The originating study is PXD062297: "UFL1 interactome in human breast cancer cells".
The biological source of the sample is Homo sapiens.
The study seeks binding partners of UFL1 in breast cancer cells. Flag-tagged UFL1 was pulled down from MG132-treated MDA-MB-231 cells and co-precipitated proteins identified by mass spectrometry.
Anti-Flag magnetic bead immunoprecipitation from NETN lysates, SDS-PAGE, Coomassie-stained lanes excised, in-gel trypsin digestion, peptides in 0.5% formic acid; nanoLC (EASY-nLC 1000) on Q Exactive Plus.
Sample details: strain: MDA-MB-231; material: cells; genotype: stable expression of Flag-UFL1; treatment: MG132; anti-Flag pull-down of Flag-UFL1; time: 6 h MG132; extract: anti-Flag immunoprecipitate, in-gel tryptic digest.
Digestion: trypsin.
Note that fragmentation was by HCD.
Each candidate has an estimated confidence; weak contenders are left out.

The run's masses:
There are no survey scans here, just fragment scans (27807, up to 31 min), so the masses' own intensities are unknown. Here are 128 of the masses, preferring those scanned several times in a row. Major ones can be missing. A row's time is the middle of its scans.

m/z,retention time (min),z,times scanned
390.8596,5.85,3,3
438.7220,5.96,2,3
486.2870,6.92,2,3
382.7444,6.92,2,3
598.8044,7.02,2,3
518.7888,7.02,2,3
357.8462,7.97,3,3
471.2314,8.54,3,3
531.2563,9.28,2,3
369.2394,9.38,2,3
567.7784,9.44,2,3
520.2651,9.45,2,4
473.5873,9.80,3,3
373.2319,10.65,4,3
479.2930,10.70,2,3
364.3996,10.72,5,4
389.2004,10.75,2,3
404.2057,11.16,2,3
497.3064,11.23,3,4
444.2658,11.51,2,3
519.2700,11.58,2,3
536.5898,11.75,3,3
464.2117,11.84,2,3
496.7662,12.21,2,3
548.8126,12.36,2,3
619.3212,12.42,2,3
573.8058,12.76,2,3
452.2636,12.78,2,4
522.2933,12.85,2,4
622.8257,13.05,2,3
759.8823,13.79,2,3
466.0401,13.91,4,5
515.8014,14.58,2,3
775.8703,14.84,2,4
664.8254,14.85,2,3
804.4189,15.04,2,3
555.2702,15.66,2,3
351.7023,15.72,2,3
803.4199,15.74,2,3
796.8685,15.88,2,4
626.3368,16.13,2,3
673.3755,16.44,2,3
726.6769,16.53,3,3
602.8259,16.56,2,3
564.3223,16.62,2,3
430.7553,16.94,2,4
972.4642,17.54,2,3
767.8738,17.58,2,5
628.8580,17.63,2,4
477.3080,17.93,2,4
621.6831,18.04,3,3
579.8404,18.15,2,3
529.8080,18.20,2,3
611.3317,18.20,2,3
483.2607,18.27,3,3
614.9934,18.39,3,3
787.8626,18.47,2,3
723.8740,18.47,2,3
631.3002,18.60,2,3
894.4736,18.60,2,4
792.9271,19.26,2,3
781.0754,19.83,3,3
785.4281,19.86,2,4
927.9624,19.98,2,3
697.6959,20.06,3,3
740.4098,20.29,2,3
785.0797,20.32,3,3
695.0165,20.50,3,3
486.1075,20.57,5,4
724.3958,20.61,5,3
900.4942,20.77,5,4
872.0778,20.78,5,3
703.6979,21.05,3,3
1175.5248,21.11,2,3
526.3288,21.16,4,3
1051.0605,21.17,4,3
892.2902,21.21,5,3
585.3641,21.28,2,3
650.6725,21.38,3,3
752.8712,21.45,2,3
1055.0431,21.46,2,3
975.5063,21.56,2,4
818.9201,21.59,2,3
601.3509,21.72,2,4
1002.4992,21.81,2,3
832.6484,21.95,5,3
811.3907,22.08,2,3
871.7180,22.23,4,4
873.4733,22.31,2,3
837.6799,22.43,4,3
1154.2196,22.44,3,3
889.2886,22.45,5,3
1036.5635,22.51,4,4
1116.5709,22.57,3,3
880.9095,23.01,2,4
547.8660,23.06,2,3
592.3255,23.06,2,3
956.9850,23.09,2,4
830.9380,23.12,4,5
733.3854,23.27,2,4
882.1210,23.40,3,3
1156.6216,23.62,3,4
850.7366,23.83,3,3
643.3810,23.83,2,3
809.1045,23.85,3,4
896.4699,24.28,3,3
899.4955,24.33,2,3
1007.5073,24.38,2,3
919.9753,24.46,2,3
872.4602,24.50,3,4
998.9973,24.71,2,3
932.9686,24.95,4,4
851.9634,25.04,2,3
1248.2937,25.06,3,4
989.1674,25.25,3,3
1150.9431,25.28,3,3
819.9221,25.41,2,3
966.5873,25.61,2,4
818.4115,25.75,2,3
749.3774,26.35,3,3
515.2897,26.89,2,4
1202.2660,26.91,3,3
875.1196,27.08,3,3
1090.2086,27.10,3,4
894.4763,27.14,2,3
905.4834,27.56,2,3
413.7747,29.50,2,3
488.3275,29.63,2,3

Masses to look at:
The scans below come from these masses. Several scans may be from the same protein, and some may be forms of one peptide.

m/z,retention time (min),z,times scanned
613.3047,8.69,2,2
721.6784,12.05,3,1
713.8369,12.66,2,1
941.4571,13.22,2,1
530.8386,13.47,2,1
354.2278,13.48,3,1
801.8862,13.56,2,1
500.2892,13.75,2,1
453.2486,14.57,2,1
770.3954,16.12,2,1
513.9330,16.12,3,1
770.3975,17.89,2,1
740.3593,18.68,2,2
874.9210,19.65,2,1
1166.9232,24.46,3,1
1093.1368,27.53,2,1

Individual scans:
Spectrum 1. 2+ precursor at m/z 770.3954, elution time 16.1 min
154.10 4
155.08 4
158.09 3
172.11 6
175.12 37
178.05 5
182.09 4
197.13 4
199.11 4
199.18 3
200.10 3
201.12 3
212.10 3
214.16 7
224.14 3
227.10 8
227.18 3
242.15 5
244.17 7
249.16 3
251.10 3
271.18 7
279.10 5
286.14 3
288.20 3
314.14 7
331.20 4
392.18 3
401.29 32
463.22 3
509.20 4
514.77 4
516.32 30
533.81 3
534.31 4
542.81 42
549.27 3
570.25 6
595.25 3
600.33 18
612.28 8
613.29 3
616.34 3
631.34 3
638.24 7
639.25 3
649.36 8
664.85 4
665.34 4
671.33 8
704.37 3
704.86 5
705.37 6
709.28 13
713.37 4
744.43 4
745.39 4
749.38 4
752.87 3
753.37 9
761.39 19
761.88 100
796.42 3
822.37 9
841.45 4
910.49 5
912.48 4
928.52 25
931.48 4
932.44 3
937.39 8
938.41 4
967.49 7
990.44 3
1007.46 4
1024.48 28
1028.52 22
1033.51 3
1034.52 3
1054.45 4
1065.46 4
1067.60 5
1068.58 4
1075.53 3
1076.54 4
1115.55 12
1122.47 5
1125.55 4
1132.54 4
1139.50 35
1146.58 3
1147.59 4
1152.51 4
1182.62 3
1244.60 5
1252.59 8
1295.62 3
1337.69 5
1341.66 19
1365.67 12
Candidates:
1. NPEDRPSLDDIIR - 0.99
Source protein: Serine/threonine-protein kinase PLK2 (PLK2, Q9NYY3)
Annotation:
ion	m/z
y1-NH3	158.09
y1	175.12
int. PE-CO	199.11
int. II-CO	199.18
int. SL	201.12
b2	212.10
int. PE	227.10
int. II	227.18
y2-NH3	271.18
y2	288.20
y3	401.29
y4	516.32
y9-H2O^2+	533.81
y9^2+	542.81
b5-NH3	595.25
y10^2+	600.33
b5	612.28
y5	631.34
y11^2+	664.85
y12-H2O^2+	704.37
y12-NH3^2+	704.86
y12-NH3^2+ isotope	705.37
y6	744.43
precursor-H2O^2+	761.39
precursor-NH3^2+	761.88
y8	928.52
b9-NH3	1007.46
b9	1024.48
b10-NH3	1122.47
b10	1139.50
y10-NH3	1182.62
b11	1252.59
b12	1365.67

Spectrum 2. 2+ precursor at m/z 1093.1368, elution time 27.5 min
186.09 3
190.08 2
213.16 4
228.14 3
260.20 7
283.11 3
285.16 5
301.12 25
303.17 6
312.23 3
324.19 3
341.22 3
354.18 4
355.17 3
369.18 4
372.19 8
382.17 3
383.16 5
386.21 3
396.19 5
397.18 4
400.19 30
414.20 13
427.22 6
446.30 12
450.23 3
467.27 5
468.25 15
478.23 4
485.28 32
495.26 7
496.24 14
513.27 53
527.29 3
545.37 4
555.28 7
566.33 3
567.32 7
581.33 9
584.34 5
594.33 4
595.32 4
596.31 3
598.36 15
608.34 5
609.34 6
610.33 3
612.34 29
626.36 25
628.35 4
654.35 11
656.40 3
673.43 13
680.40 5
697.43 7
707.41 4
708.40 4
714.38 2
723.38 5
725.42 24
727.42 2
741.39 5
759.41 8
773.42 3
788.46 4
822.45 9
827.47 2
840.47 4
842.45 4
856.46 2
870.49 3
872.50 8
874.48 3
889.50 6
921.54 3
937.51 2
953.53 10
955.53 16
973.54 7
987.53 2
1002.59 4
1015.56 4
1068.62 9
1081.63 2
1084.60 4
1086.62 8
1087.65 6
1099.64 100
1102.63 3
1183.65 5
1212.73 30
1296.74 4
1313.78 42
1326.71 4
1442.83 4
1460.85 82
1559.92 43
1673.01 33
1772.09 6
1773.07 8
Candidates: no confident match

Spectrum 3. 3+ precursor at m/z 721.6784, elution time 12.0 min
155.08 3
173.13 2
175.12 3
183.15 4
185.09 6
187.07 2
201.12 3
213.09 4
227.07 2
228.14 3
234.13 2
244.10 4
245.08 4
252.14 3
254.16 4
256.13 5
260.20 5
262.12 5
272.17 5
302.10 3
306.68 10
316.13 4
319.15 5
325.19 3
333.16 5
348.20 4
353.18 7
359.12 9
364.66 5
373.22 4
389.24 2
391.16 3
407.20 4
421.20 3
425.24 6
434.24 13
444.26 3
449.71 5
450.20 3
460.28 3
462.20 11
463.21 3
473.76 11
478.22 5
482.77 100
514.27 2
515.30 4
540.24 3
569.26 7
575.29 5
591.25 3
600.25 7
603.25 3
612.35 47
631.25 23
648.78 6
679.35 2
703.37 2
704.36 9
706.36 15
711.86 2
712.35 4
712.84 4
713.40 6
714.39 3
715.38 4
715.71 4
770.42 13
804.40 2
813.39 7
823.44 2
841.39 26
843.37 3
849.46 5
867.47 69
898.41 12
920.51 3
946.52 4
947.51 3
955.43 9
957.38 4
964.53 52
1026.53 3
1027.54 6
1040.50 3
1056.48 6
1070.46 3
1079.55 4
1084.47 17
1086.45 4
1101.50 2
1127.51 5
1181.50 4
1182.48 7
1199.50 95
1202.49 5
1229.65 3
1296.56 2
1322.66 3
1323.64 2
Candidates:
1. RPC(+57.02)GC(+57.02)PLGGEDPPGTPAATPR - 0.99
Source protein: Immediate early response gene 5 protein (IER5, Q5VY09)
Annotation:
ion	m/z
int. PG	155.08
y1	175.12
int. DP-CO	185.09
int. GE	187.07
int. DP	213.09
int. ED-H2O	227.07
int. LGG	228.14
int. GGE	244.10
int. ED	245.08
int. PPG	252.14
b2	254.16
int. PGT	256.13
y2	272.17
y6^2+	306.68
b5^2+	316.13
int. PLGG	325.19
y7-H2O^2+	348.20
int. PPGT	353.18
int. GGED	359.12
b6^2+	364.66
y3	373.22
b7^2+	421.20
y9-H2O^2+	425.24
y9^2+	434.24
y4	444.26
b8^2+	449.71
y10-H2O^2+	473.76
b9^2+	478.22
y10^2+	482.77
y5	515.30
int. PLGGED	569.26
b11-H2O^2+	591.25
b11^2+	600.25
a5	603.25
y6	612.35
b5	631.25
b12^2+	648.78
y7	713.40
y8	770.42
a7	813.39
b7	841.39
y9-H2O	849.46
y9	867.47
b8	898.41
y10-H2O	946.52
y10-NH3	947.51
b9	955.43
y10	964.53
a10	1056.48
y11	1079.55
b10	1084.47
b11-H2O	1181.50
b11-NH3	1182.48
b11	1199.50
b12	1296.56

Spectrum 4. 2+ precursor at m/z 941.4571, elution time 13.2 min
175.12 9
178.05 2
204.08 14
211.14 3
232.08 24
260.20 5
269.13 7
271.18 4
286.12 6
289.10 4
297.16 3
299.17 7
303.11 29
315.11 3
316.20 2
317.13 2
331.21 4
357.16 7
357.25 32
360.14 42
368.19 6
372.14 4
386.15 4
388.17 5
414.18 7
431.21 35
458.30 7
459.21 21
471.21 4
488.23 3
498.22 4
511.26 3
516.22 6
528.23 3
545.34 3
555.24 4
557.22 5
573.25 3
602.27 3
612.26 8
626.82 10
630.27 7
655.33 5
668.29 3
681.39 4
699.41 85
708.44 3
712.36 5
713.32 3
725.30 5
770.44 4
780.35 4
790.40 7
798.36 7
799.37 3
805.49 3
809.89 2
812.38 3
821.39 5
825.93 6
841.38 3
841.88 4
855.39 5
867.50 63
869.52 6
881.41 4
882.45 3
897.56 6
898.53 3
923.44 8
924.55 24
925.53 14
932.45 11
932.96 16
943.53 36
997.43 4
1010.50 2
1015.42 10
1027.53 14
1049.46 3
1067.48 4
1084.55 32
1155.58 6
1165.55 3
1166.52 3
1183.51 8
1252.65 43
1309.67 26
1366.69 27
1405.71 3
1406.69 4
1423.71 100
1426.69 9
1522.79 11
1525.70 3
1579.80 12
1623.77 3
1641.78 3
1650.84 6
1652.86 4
Candidates:
1. C(+57.02)AAGVGGGPAGC(+57.02)PAPGSTPLK - 0.99
Source protein: Immediate early response gene 5 protein (IER5, Q5VY09)
Annotation:
ion	m/z
a2	204.08
int. PL	211.14
b2	232.08
y2	260.20
int. GGGP	269.13
int. AGC(+57.02)	289.10
int. AAGV	299.17
b3	303.11
int. GC(+57.02)P	315.11
y3	357.25
b4	360.14
int. PAGC(+57.02)	386.15
a5	431.21
y4	458.30
b5	459.21
a6	488.23
b6-H2O	498.22
b6	516.22
y5	545.34
b7-H2O	555.24
b7	573.25
b8-H2O	612.26
y13^2+	626.82
b8	630.27
y14^2+	655.33
y7-H2O	681.39
y7	699.41
y16^2+	712.36
y8	770.44
b10-H2O	780.35
y18^2+	790.40
b10	798.36
y19^2+	825.93
b11	855.39
y9	867.50
precursor-H2O^2+	932.45
precursor-H2O^2+ isotope	932.96
y10-NH3	1010.50
b12	1015.42
y10	1027.53
y11	1084.55
y12	1155.58
b14	1183.51
y13	1252.65
y14	1309.67
y15	1366.69
y16-H2O	1405.71
y16-NH3	1406.69
y16	1423.71
y17	1522.79
y18	1579.80
y19	1650.84

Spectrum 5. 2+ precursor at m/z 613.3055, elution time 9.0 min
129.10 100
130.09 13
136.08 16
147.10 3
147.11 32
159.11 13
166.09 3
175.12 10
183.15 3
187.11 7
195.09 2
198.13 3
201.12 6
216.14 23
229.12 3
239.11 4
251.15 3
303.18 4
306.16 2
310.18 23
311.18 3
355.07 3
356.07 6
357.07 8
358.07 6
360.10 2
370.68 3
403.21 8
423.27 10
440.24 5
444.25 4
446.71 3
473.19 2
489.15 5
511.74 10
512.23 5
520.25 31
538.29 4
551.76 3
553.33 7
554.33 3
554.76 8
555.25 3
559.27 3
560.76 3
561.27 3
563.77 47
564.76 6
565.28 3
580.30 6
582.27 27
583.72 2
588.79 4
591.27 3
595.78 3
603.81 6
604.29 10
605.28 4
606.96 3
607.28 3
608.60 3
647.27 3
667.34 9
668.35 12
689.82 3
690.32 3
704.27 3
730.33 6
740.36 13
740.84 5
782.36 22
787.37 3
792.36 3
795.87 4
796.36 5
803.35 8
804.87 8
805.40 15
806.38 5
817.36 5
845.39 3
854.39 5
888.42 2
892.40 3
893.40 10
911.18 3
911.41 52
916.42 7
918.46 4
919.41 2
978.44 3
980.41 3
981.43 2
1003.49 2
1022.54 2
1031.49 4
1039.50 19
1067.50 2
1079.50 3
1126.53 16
Candidates:
1. VSKEDEDIYK - 0.99
Source protein: Serine/threonine-protein kinase PLK2 (PLK2, Q9NYY3)
Annotation:
ion	m/z
y1-H2O	129.10
y1-NH3	130.09
Y immonium	136.08
y1	147.11
a2	159.11
b2	187.11
int. SK-H2O	198.13
int. DI-CO	201.12
int. SK	216.14
int. DI	229.12
y2	310.18
int. DED	360.10
y3	423.27
b4	444.25
int. DEDI	473.19
y8-NH3^2+	511.74
y8^2+	520.25
y4	538.29
y9-H2O^2+	554.76
y9-NH3^2+	555.25
b5	559.27
y9^2+	563.77
precursor-H2O^2+	604.29
y5	667.34
y6	782.36
b7	803.35
y7-H2O	893.40
y7	911.41
b8	916.42
y8	1039.50
b9	1079.50
y9	1126.53

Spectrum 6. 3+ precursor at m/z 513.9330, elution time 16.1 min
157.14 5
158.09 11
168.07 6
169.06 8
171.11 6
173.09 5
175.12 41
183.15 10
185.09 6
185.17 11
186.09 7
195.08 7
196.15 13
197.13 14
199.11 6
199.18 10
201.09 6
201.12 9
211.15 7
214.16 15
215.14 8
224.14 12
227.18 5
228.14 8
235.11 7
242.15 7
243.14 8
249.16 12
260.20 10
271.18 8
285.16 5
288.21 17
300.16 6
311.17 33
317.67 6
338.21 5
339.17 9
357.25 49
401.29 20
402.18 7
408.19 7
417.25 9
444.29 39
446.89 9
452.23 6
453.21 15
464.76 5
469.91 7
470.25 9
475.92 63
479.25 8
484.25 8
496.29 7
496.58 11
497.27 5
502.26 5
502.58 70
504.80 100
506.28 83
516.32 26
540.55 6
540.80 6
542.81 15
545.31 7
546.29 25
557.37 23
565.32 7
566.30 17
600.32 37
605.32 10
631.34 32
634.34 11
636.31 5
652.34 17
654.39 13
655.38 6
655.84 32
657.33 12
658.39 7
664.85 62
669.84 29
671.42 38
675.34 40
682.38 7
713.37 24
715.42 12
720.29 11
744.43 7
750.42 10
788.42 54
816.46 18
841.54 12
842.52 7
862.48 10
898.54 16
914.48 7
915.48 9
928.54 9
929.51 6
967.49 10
The same neutral mass as scan 1, in a different charge state and at about the same time. The peaks in common include that scan's y2, y3, y4, y5, y6, y9^2+, y10^2+ and y11^2+.
Candidates:
1. NPEDRPSLDDIIR - 0.99
Source protein: Serine/threonine-protein kinase PLK2 (PLK2, Q9NYY3)
Annotation:
ion	m/z
y1-NH3	158.09
y1	175.12
b2-NH3	195.08
y2-NH3	271.18
y2	288.21
y3	401.29
y8^2+	464.76
y12^3+	475.92
y4	516.32
y9^2+	542.81
y10^2+	600.32
y5	631.34
y11-H2O^2+	655.84
y11^2+	664.85
y12^2+	713.37
y6	744.43
Another precursor seems to contribute: LADALQELR/2 at m/z 514.79, with b3 300.16, y3 417.25, y4 545.31, y5 658.39

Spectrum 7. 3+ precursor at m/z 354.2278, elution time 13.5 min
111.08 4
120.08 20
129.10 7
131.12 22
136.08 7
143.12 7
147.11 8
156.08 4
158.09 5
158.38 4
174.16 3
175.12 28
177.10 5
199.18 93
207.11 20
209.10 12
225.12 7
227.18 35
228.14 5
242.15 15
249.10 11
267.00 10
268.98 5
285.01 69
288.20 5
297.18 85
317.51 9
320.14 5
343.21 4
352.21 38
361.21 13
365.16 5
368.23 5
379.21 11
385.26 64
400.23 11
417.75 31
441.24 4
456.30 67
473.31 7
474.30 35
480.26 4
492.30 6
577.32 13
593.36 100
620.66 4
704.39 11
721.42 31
Candidates:
1. LLLQHAPLR - 0.99
Source protein: Testis-expressed protein 10 (TEX10, Q9NXF1)
Annotation:
ion	m/z
y1-NH3	158.09
y1	175.12
a2	199.18
int. HA	209.10
b2	227.18
int. LQ	242.15
y2	288.20
y5^2+	297.18
y6^2+	361.21
y3-NH3	368.23
int. LQH	379.21
y3	385.26
y7^2+	417.75
y4	456.30
y8^2+	474.30
int. LLQH	492.30
y5	593.36
y6-NH3	704.39
y6	721.42

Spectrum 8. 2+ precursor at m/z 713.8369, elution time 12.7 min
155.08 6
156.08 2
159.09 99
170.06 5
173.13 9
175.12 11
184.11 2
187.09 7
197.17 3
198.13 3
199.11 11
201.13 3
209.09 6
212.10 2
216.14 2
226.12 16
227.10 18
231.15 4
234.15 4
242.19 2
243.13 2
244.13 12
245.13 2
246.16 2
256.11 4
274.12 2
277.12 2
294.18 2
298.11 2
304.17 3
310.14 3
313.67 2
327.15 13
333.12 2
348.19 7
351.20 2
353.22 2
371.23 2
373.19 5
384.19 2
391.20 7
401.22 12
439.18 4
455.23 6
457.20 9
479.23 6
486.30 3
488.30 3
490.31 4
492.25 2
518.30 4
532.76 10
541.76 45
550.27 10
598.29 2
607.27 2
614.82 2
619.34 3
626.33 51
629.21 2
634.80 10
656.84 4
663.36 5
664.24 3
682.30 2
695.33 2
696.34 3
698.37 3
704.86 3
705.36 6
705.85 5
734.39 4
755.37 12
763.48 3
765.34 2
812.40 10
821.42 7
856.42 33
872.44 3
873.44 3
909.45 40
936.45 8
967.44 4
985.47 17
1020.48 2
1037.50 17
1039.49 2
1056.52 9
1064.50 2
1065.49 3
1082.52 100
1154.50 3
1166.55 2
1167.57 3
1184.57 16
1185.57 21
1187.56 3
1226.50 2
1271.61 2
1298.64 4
Candidates:
1. ASWPETEPQPER - 0.99
Source protein: Immediate early response gene 5 protein (IER5, Q5VY09)
Annotation:
ion	m/z
W immonium	159.09
y1	175.12
int. PQ-CO	198.13
int. PE-CO	199.11
int. PE-H2O	209.09
int. PQ	226.12
int. PE	227.10
int. SW-H2O	256.11
int. SW	274.12
y2	304.17
b3-H2O	327.15
y3-NH3	384.19
y3	401.22
int. PETE	457.20
y9-H2O^2+	532.76
y9^2+	541.76
y5	626.33
y10^2+	634.80
y6	755.37
y7	856.42
y8	985.47
y9-H2O	1064.50
y9-NH3	1065.49
y9	1082.52

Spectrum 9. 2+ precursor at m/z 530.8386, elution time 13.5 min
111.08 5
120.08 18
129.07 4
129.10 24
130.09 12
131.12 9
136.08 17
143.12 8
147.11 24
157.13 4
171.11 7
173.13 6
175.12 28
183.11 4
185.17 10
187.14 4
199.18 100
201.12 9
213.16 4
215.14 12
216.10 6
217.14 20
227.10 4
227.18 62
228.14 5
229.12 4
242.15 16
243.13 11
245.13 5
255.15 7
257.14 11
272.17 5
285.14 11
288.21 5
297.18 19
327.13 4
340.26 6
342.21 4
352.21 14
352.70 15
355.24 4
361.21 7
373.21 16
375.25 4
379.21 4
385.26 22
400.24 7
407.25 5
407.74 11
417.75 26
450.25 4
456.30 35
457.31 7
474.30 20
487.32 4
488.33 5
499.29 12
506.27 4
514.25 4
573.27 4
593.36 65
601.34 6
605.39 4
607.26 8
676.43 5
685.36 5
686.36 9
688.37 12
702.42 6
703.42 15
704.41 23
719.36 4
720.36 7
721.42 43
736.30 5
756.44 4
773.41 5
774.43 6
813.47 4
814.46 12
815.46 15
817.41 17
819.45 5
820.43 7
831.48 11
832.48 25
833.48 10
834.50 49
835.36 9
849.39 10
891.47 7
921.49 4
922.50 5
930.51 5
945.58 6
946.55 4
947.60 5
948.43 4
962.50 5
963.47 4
The same neutral mass as scan 7, at another charge and at about the same time. Recurring here: that scan's y3, y4, y5, y5^2+, y6, y6^2+, y7^2+ and y8^2+.
Candidates:
1. LLLQHAPLR - 0.99
Source protein: Testis-expressed protein 10 (TEX10, Q9NXF1)
Annotation:
ion	m/z
y1	175.12
a2	199.18
b2	227.18
int. LQ	242.15
y2	288.21
y5^2+	297.18
b3	340.26
y6-NH3^2+	352.70
y6^2+	361.21
int. LQH	379.21
y3	385.26
y7^2+	417.75
int. LQHA	450.25
y4	456.30
y8^2+	474.30
y5	593.36
y6	721.42
b7-NH3	756.44
y7	834.50

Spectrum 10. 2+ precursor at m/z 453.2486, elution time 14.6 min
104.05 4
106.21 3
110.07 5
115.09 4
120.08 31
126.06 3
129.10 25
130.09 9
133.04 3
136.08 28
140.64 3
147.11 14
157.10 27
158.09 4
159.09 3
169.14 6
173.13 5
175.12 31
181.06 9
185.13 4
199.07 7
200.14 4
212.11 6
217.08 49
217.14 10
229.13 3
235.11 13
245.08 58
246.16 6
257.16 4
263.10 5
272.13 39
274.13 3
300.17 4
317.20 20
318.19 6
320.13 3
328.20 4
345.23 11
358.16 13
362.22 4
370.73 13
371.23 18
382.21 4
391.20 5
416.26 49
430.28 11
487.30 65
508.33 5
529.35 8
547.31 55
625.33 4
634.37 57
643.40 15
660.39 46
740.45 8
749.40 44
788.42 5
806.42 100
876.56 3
Candidates:
1. VGDFGLAAR - 0.99
Source protein: Serine/threonine-protein kinase PLK2 (PLK2, Q9NYY3) (or a close relative)
Annotation:
ion	m/z
F immonium	120.08
a2	129.10
b2	157.10
y1-NH3	158.09
y1	175.12
y2-NH3	229.13
int. DF-CO	235.11
y2	246.16
int. DF	263.10
b3	272.13
y3-NH3	300.17
y3	317.20
int. GDF	320.13
y4	430.28
y5	487.30
y6	634.37
y7	749.40
y8	806.42

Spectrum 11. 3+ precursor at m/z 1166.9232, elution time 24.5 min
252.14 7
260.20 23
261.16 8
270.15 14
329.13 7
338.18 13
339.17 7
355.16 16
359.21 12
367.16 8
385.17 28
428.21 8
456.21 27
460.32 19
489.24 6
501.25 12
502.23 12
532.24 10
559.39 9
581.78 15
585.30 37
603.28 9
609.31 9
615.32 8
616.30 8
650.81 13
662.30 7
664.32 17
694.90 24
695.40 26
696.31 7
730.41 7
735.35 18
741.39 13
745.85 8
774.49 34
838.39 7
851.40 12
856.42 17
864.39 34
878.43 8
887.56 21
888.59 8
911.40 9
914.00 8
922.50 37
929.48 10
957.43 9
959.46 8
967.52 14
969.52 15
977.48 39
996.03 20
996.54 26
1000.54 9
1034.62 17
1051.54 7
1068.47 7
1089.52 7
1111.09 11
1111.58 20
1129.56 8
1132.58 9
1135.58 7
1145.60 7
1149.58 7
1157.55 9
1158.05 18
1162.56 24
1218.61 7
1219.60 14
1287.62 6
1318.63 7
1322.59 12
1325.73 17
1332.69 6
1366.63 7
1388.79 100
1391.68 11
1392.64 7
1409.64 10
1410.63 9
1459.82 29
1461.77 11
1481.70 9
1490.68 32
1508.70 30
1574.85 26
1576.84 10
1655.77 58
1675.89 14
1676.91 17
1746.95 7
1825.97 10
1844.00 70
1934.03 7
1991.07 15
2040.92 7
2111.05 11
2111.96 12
Candidates:
1. TVHYYAELGQC(+57.02)SVFPATDAPEQFISQVTVLK - 0.99
Source protein: Serine/threonine-protein kinase PLK2 (PLK2, Q9NYY3)
Annotation:
ion	m/z
int. PAT-H2O	252.14
y2	260.20
int. FI	261.16
int. PAT	270.15
b3	338.18
int. PEQ	355.16
int. PATD	385.17
int. ELGQ	428.21
int. PATDA	456.21
y4	460.32
b8^2+	489.24
b4	501.25
int. PEQF	502.23
y5	559.39
b10^2+	581.78
int. PEQFI	615.32
b5	664.32
y12^2+	694.90
y12^2+ isotope	695.40
b12-H2O^2+	696.31
y13^2+	730.41
b6	735.35
b13-H2O^2+	745.85
y7	774.49
b7	864.39
y8	887.56
y17-NH3^2+	914.00
y17^2+	922.50
b8-H2O	959.46
b8	977.48
y18^2+	996.03
y18^2+ isotope	996.54
y9	1034.62
b10	1162.56
b11	1322.59
y12	1388.79
b12	1409.64
y13	1459.82
b13-H2O	1490.68
b13	1508.70
y14	1574.85
b14	1655.77
y15	1675.89
y15 isotope	1676.91
y16	1746.95
y17-H2O	1825.97
y17	1844.00
y18	1991.07

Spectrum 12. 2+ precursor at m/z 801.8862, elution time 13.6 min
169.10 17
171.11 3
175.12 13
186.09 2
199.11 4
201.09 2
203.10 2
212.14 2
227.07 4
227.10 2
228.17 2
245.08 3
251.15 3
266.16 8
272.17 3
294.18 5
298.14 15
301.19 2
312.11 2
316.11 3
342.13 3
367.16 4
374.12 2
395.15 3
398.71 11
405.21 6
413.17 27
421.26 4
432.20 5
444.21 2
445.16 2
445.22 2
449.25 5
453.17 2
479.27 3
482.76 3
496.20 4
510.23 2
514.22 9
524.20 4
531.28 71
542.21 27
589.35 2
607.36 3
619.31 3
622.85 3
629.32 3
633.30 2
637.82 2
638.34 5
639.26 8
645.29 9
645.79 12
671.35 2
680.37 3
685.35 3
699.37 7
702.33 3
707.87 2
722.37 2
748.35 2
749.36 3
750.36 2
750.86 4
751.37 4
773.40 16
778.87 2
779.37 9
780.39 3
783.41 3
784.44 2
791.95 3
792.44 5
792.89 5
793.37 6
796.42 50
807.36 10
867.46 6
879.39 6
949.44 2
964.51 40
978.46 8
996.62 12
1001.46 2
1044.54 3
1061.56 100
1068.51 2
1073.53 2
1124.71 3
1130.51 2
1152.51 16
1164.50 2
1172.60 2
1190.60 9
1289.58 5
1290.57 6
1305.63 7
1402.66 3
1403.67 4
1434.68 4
Candidates:
1. PAEDEPPAPPAVC(+57.02)PR - 0.99
Source protein: Immediate early response gene 5 protein (IER5, Q5VY09)
Annotation:
ion	m/z
b2	169.10
int. AV	171.11
y1	175.12
int. EP-CO	199.11
int. AE	201.09
int. ED-H2O	227.07
int. EP	227.10
int. ED	245.08
y2	272.17
b3	298.14
int. AED	316.11
int. DEP	342.13
int. EDE	374.12
y7^2+	398.71
b4	413.17
y3	432.20
int. AEDE	445.16
y9^2+	482.76
a5	514.22
y10^2+	531.28
b5	542.21
b6	639.26
y6	699.37
precursor-H2O^2+	792.89
precursor-NH3^2+	793.37
y7	796.42
b8	807.36
y8	867.46
y9	964.51
b10	1001.46
y10-NH3	1044.54
y10	1061.56
y11-H2O	1172.60
y11	1190.60
y12	1305.63
y13	1434.68

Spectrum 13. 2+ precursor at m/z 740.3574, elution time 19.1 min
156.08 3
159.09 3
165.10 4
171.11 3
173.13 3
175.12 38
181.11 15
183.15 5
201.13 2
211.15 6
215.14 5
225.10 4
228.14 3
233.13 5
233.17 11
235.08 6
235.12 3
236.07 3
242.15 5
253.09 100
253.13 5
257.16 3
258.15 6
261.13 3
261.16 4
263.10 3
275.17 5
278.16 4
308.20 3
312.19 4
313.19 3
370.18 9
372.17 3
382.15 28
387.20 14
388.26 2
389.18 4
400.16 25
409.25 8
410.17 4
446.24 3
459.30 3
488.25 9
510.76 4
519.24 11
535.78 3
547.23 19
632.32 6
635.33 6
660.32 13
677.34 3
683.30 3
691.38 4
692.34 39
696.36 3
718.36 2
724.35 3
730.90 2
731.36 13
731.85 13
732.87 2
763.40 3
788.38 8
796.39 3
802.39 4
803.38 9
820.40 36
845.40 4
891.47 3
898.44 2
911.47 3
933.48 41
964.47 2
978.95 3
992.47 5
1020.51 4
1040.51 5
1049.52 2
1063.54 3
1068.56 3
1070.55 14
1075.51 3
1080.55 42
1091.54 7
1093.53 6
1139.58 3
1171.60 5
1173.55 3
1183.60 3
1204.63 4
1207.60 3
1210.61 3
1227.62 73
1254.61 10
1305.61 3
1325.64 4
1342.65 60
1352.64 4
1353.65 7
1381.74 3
Candidates:
1. HDFFLQGFTPDR - 0.99
Source protein: Serine/threonine-protein kinase PLK2 (PLK2, Q9NYY3)
Annotation:
ion	m/z
y1	175.12
a2	225.10
int. FL-CO	233.17
b2-H2O	235.08
int. LQ	242.15
b2	253.09
int. FL	261.16
int. DF	263.10
y3-NH3	370.18
a3	372.17
b3-H2O	382.15
y3	387.20
b3	400.16
int. DFF	410.17
y4	488.25
a4	519.24
b4	547.23
a5	632.32
b5	660.32
y6	692.34
precursor-H2O^2+	731.36
precursor-NH3^2+	731.85
b6	788.38
y7-H2O	802.39
y7-NH3	803.38
y7	820.40
b7	845.40
y8	933.48
b8	992.47
b9-H2O	1075.51
y9	1080.55
b10-NH3	1173.55
y10	1227.62
y11-NH3	1325.64
y11	1342.65

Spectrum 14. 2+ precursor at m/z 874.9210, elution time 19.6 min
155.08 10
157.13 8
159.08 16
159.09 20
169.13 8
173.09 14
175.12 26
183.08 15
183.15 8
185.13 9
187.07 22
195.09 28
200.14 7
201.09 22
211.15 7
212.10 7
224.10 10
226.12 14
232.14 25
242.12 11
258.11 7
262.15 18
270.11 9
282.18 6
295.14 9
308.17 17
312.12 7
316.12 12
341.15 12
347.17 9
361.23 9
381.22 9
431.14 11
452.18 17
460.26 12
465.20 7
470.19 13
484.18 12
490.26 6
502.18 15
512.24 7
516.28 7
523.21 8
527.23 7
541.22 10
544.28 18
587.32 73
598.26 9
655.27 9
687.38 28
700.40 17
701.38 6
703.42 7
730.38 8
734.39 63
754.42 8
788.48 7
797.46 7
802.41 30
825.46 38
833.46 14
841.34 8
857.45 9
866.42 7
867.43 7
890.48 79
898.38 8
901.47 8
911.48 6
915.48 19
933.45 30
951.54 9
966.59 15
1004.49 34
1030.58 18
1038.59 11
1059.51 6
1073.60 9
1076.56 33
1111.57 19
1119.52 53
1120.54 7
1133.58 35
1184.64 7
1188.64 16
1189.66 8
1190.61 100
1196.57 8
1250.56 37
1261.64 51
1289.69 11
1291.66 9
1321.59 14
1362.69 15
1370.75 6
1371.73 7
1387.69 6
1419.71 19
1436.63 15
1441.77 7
Candidates:
1. EAEGTAGGWGVFPEVSR - 0.99
Source protein: Immediate early response gene 5 protein (IER5, Q5VY09)
Annotation:
ion	m/z
int. GT	159.08
W immonium	159.09
a2	173.09
y1	175.12
b2-H2O	183.08
int. EG	187.07
b2	201.09
int. AEG	258.11
y2	262.15
b3-H2O	312.12
y3	361.23
b5-H2O	470.19
y4	490.26
b6-H2O	541.22
y5	587.32
b7-H2O	598.26
b8-H2O	655.27
y6	734.39
y7	833.46
y8	890.48
b10-H2O	898.38
y9	1076.56
y10	1133.58
y11	1190.61
y12	1261.64
y13	1362.69
y14	1419.71

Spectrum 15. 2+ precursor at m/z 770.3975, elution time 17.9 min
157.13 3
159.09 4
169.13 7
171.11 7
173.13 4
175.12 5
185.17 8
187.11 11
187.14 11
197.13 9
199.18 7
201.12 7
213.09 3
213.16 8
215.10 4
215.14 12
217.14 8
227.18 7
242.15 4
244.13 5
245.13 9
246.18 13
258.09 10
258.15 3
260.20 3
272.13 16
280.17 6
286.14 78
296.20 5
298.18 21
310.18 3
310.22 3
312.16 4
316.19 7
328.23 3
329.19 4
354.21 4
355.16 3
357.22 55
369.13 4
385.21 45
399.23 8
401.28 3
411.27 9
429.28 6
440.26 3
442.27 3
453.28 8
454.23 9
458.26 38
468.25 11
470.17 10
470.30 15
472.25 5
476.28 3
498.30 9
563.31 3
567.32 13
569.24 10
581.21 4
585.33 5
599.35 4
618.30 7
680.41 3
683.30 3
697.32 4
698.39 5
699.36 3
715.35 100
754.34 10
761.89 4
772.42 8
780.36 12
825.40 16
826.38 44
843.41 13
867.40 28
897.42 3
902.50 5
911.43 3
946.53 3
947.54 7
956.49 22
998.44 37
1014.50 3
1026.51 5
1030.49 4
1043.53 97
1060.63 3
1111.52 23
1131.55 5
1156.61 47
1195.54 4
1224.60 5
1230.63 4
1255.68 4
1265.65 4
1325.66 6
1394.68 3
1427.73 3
Candidates:
1. LTTLLMSGC(+57.02)SSELK - 0.99
Source protein: Serine/threonine-protein kinase PLK2 (PLK2, Q9NYY3)
Annotation:
ion	m/z
a2	187.14
b2-H2O	197.13
b2	215.14
y2	260.20
b3-H2O	298.18
b3	316.19
a4	401.28
b4-H2O	411.27
b4	429.28
y4-H2O	458.26
y4	476.28
y5	563.31
precursor-NH3^2+	761.89
y7	780.36
y8	867.40
y9	998.44
y10	1111.52
y11	1224.60
y12	1325.66
Another precursor seems to contribute: LGDVISIQPC(+57.02)PDVK/2 at m/z 770.91, with b2 171.11, y2 246.18, b3 286.14, b4 385.21, b5 498.30, b6 585.33, y5 618.30, y6 715.35, y7 843.41, y8 956.49, y9 1043.53, y10 1156.61, y11 1255.68, y13 1427.73

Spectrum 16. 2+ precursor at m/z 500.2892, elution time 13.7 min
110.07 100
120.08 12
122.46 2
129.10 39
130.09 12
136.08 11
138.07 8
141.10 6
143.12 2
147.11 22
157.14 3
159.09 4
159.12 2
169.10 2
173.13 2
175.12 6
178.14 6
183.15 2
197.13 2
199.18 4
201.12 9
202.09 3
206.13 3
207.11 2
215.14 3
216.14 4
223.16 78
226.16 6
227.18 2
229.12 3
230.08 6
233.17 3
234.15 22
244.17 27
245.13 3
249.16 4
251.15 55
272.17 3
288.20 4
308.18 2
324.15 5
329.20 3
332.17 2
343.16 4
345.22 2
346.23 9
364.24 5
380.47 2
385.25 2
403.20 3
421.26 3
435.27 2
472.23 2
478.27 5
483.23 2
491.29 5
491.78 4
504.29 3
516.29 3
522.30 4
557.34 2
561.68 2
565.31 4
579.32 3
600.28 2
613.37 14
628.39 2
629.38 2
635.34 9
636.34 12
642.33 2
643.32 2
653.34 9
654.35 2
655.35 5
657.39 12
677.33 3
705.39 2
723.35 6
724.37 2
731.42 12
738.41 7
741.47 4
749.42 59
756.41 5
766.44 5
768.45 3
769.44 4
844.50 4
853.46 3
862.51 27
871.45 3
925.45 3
Candidates:
1. HLIASMLSK - 0.99
Source protein: Serine/threonine-protein kinase PLK2 (PLK2, Q9NYY3)
Annotation:
ion	m/z
H immonium	110.07
y1-H2O	129.10
y1-NH3	130.09
y1	147.11
int. LS-CO	173.13
int. LI-CO	199.18
int. LS	201.12
y2-H2O	216.14
a2	223.16
int. LI	227.18
y2	234.15
int. ML	245.13
b2	251.15
b3-H2O	346.23
b3	364.24
int. LIAS	385.25
int. IASM	403.20
b4	435.27
y4	478.27
precursor-H2O^2+	491.29
precursor-NH3^2+	491.78
b5-H2O	504.29
b5	522.30
y5	565.31
b6-H2O	635.34
y6	636.34
b6	653.34
y7-H2O	731.42
y7	749.42
b7	766.44
y8-H2O	844.50
b8	853.46
y8	862.51

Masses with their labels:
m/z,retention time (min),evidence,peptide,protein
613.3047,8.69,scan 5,VSKEDEDIYK,PLK2
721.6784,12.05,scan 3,RPC(+57.02)GC(+57.02)PLGGEDPPGTPAATPR,IER5
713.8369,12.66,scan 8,ASWPETEPQPER,IER5
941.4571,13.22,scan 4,C(+57.02)AAGVGGGPAGC(+57.02)PAPGSTPLK,IER5
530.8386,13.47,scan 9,LLLQHAPLR,TEX10
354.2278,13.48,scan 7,LLLQHAPLR,TEX10
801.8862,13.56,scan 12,PAEDEPPAPPAVC(+57.02)PR,IER5
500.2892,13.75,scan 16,HLIASMLSK,PLK2
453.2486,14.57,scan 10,VGDFGLAAR,PLK2 (or a close relative)
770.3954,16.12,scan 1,NPEDRPSLDDIIR,PLK2
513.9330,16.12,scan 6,NPEDRPSLDDIIR,PLK2
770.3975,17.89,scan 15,LTTLLMSGC(+57.02)SSELK,PLK2
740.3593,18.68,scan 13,HDFFLQGFTPDR,PLK2
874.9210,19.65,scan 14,EAEGTAGGWGVFPEVSR,IER5
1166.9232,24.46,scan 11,TVHYYAELGQC(+57.02)SVFPATDAPEQFISQVTVLK,PLK2
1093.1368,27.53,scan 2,unlabelled,-

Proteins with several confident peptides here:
- Scans 1, 5, 6, 10, 11, 13, 15 and 16: 7 peptides of Serine/threonine-protein kinase PLK2 (PLK2, Q9NYY3). These scans cover residues 221-229, 309-342, 388-397, 543-573 and 657-670 of its 685 residues. 1 of the peptides could also come from a close relative.
- Scans 3, 4, 8, 12 and 14: 5 peptides of Immediate early response gene 5 protein (IER5, Q5VY09). These scans cover residues 93-104, 154-170, 174-194, 203-217 and 220-240 of its 327 residues.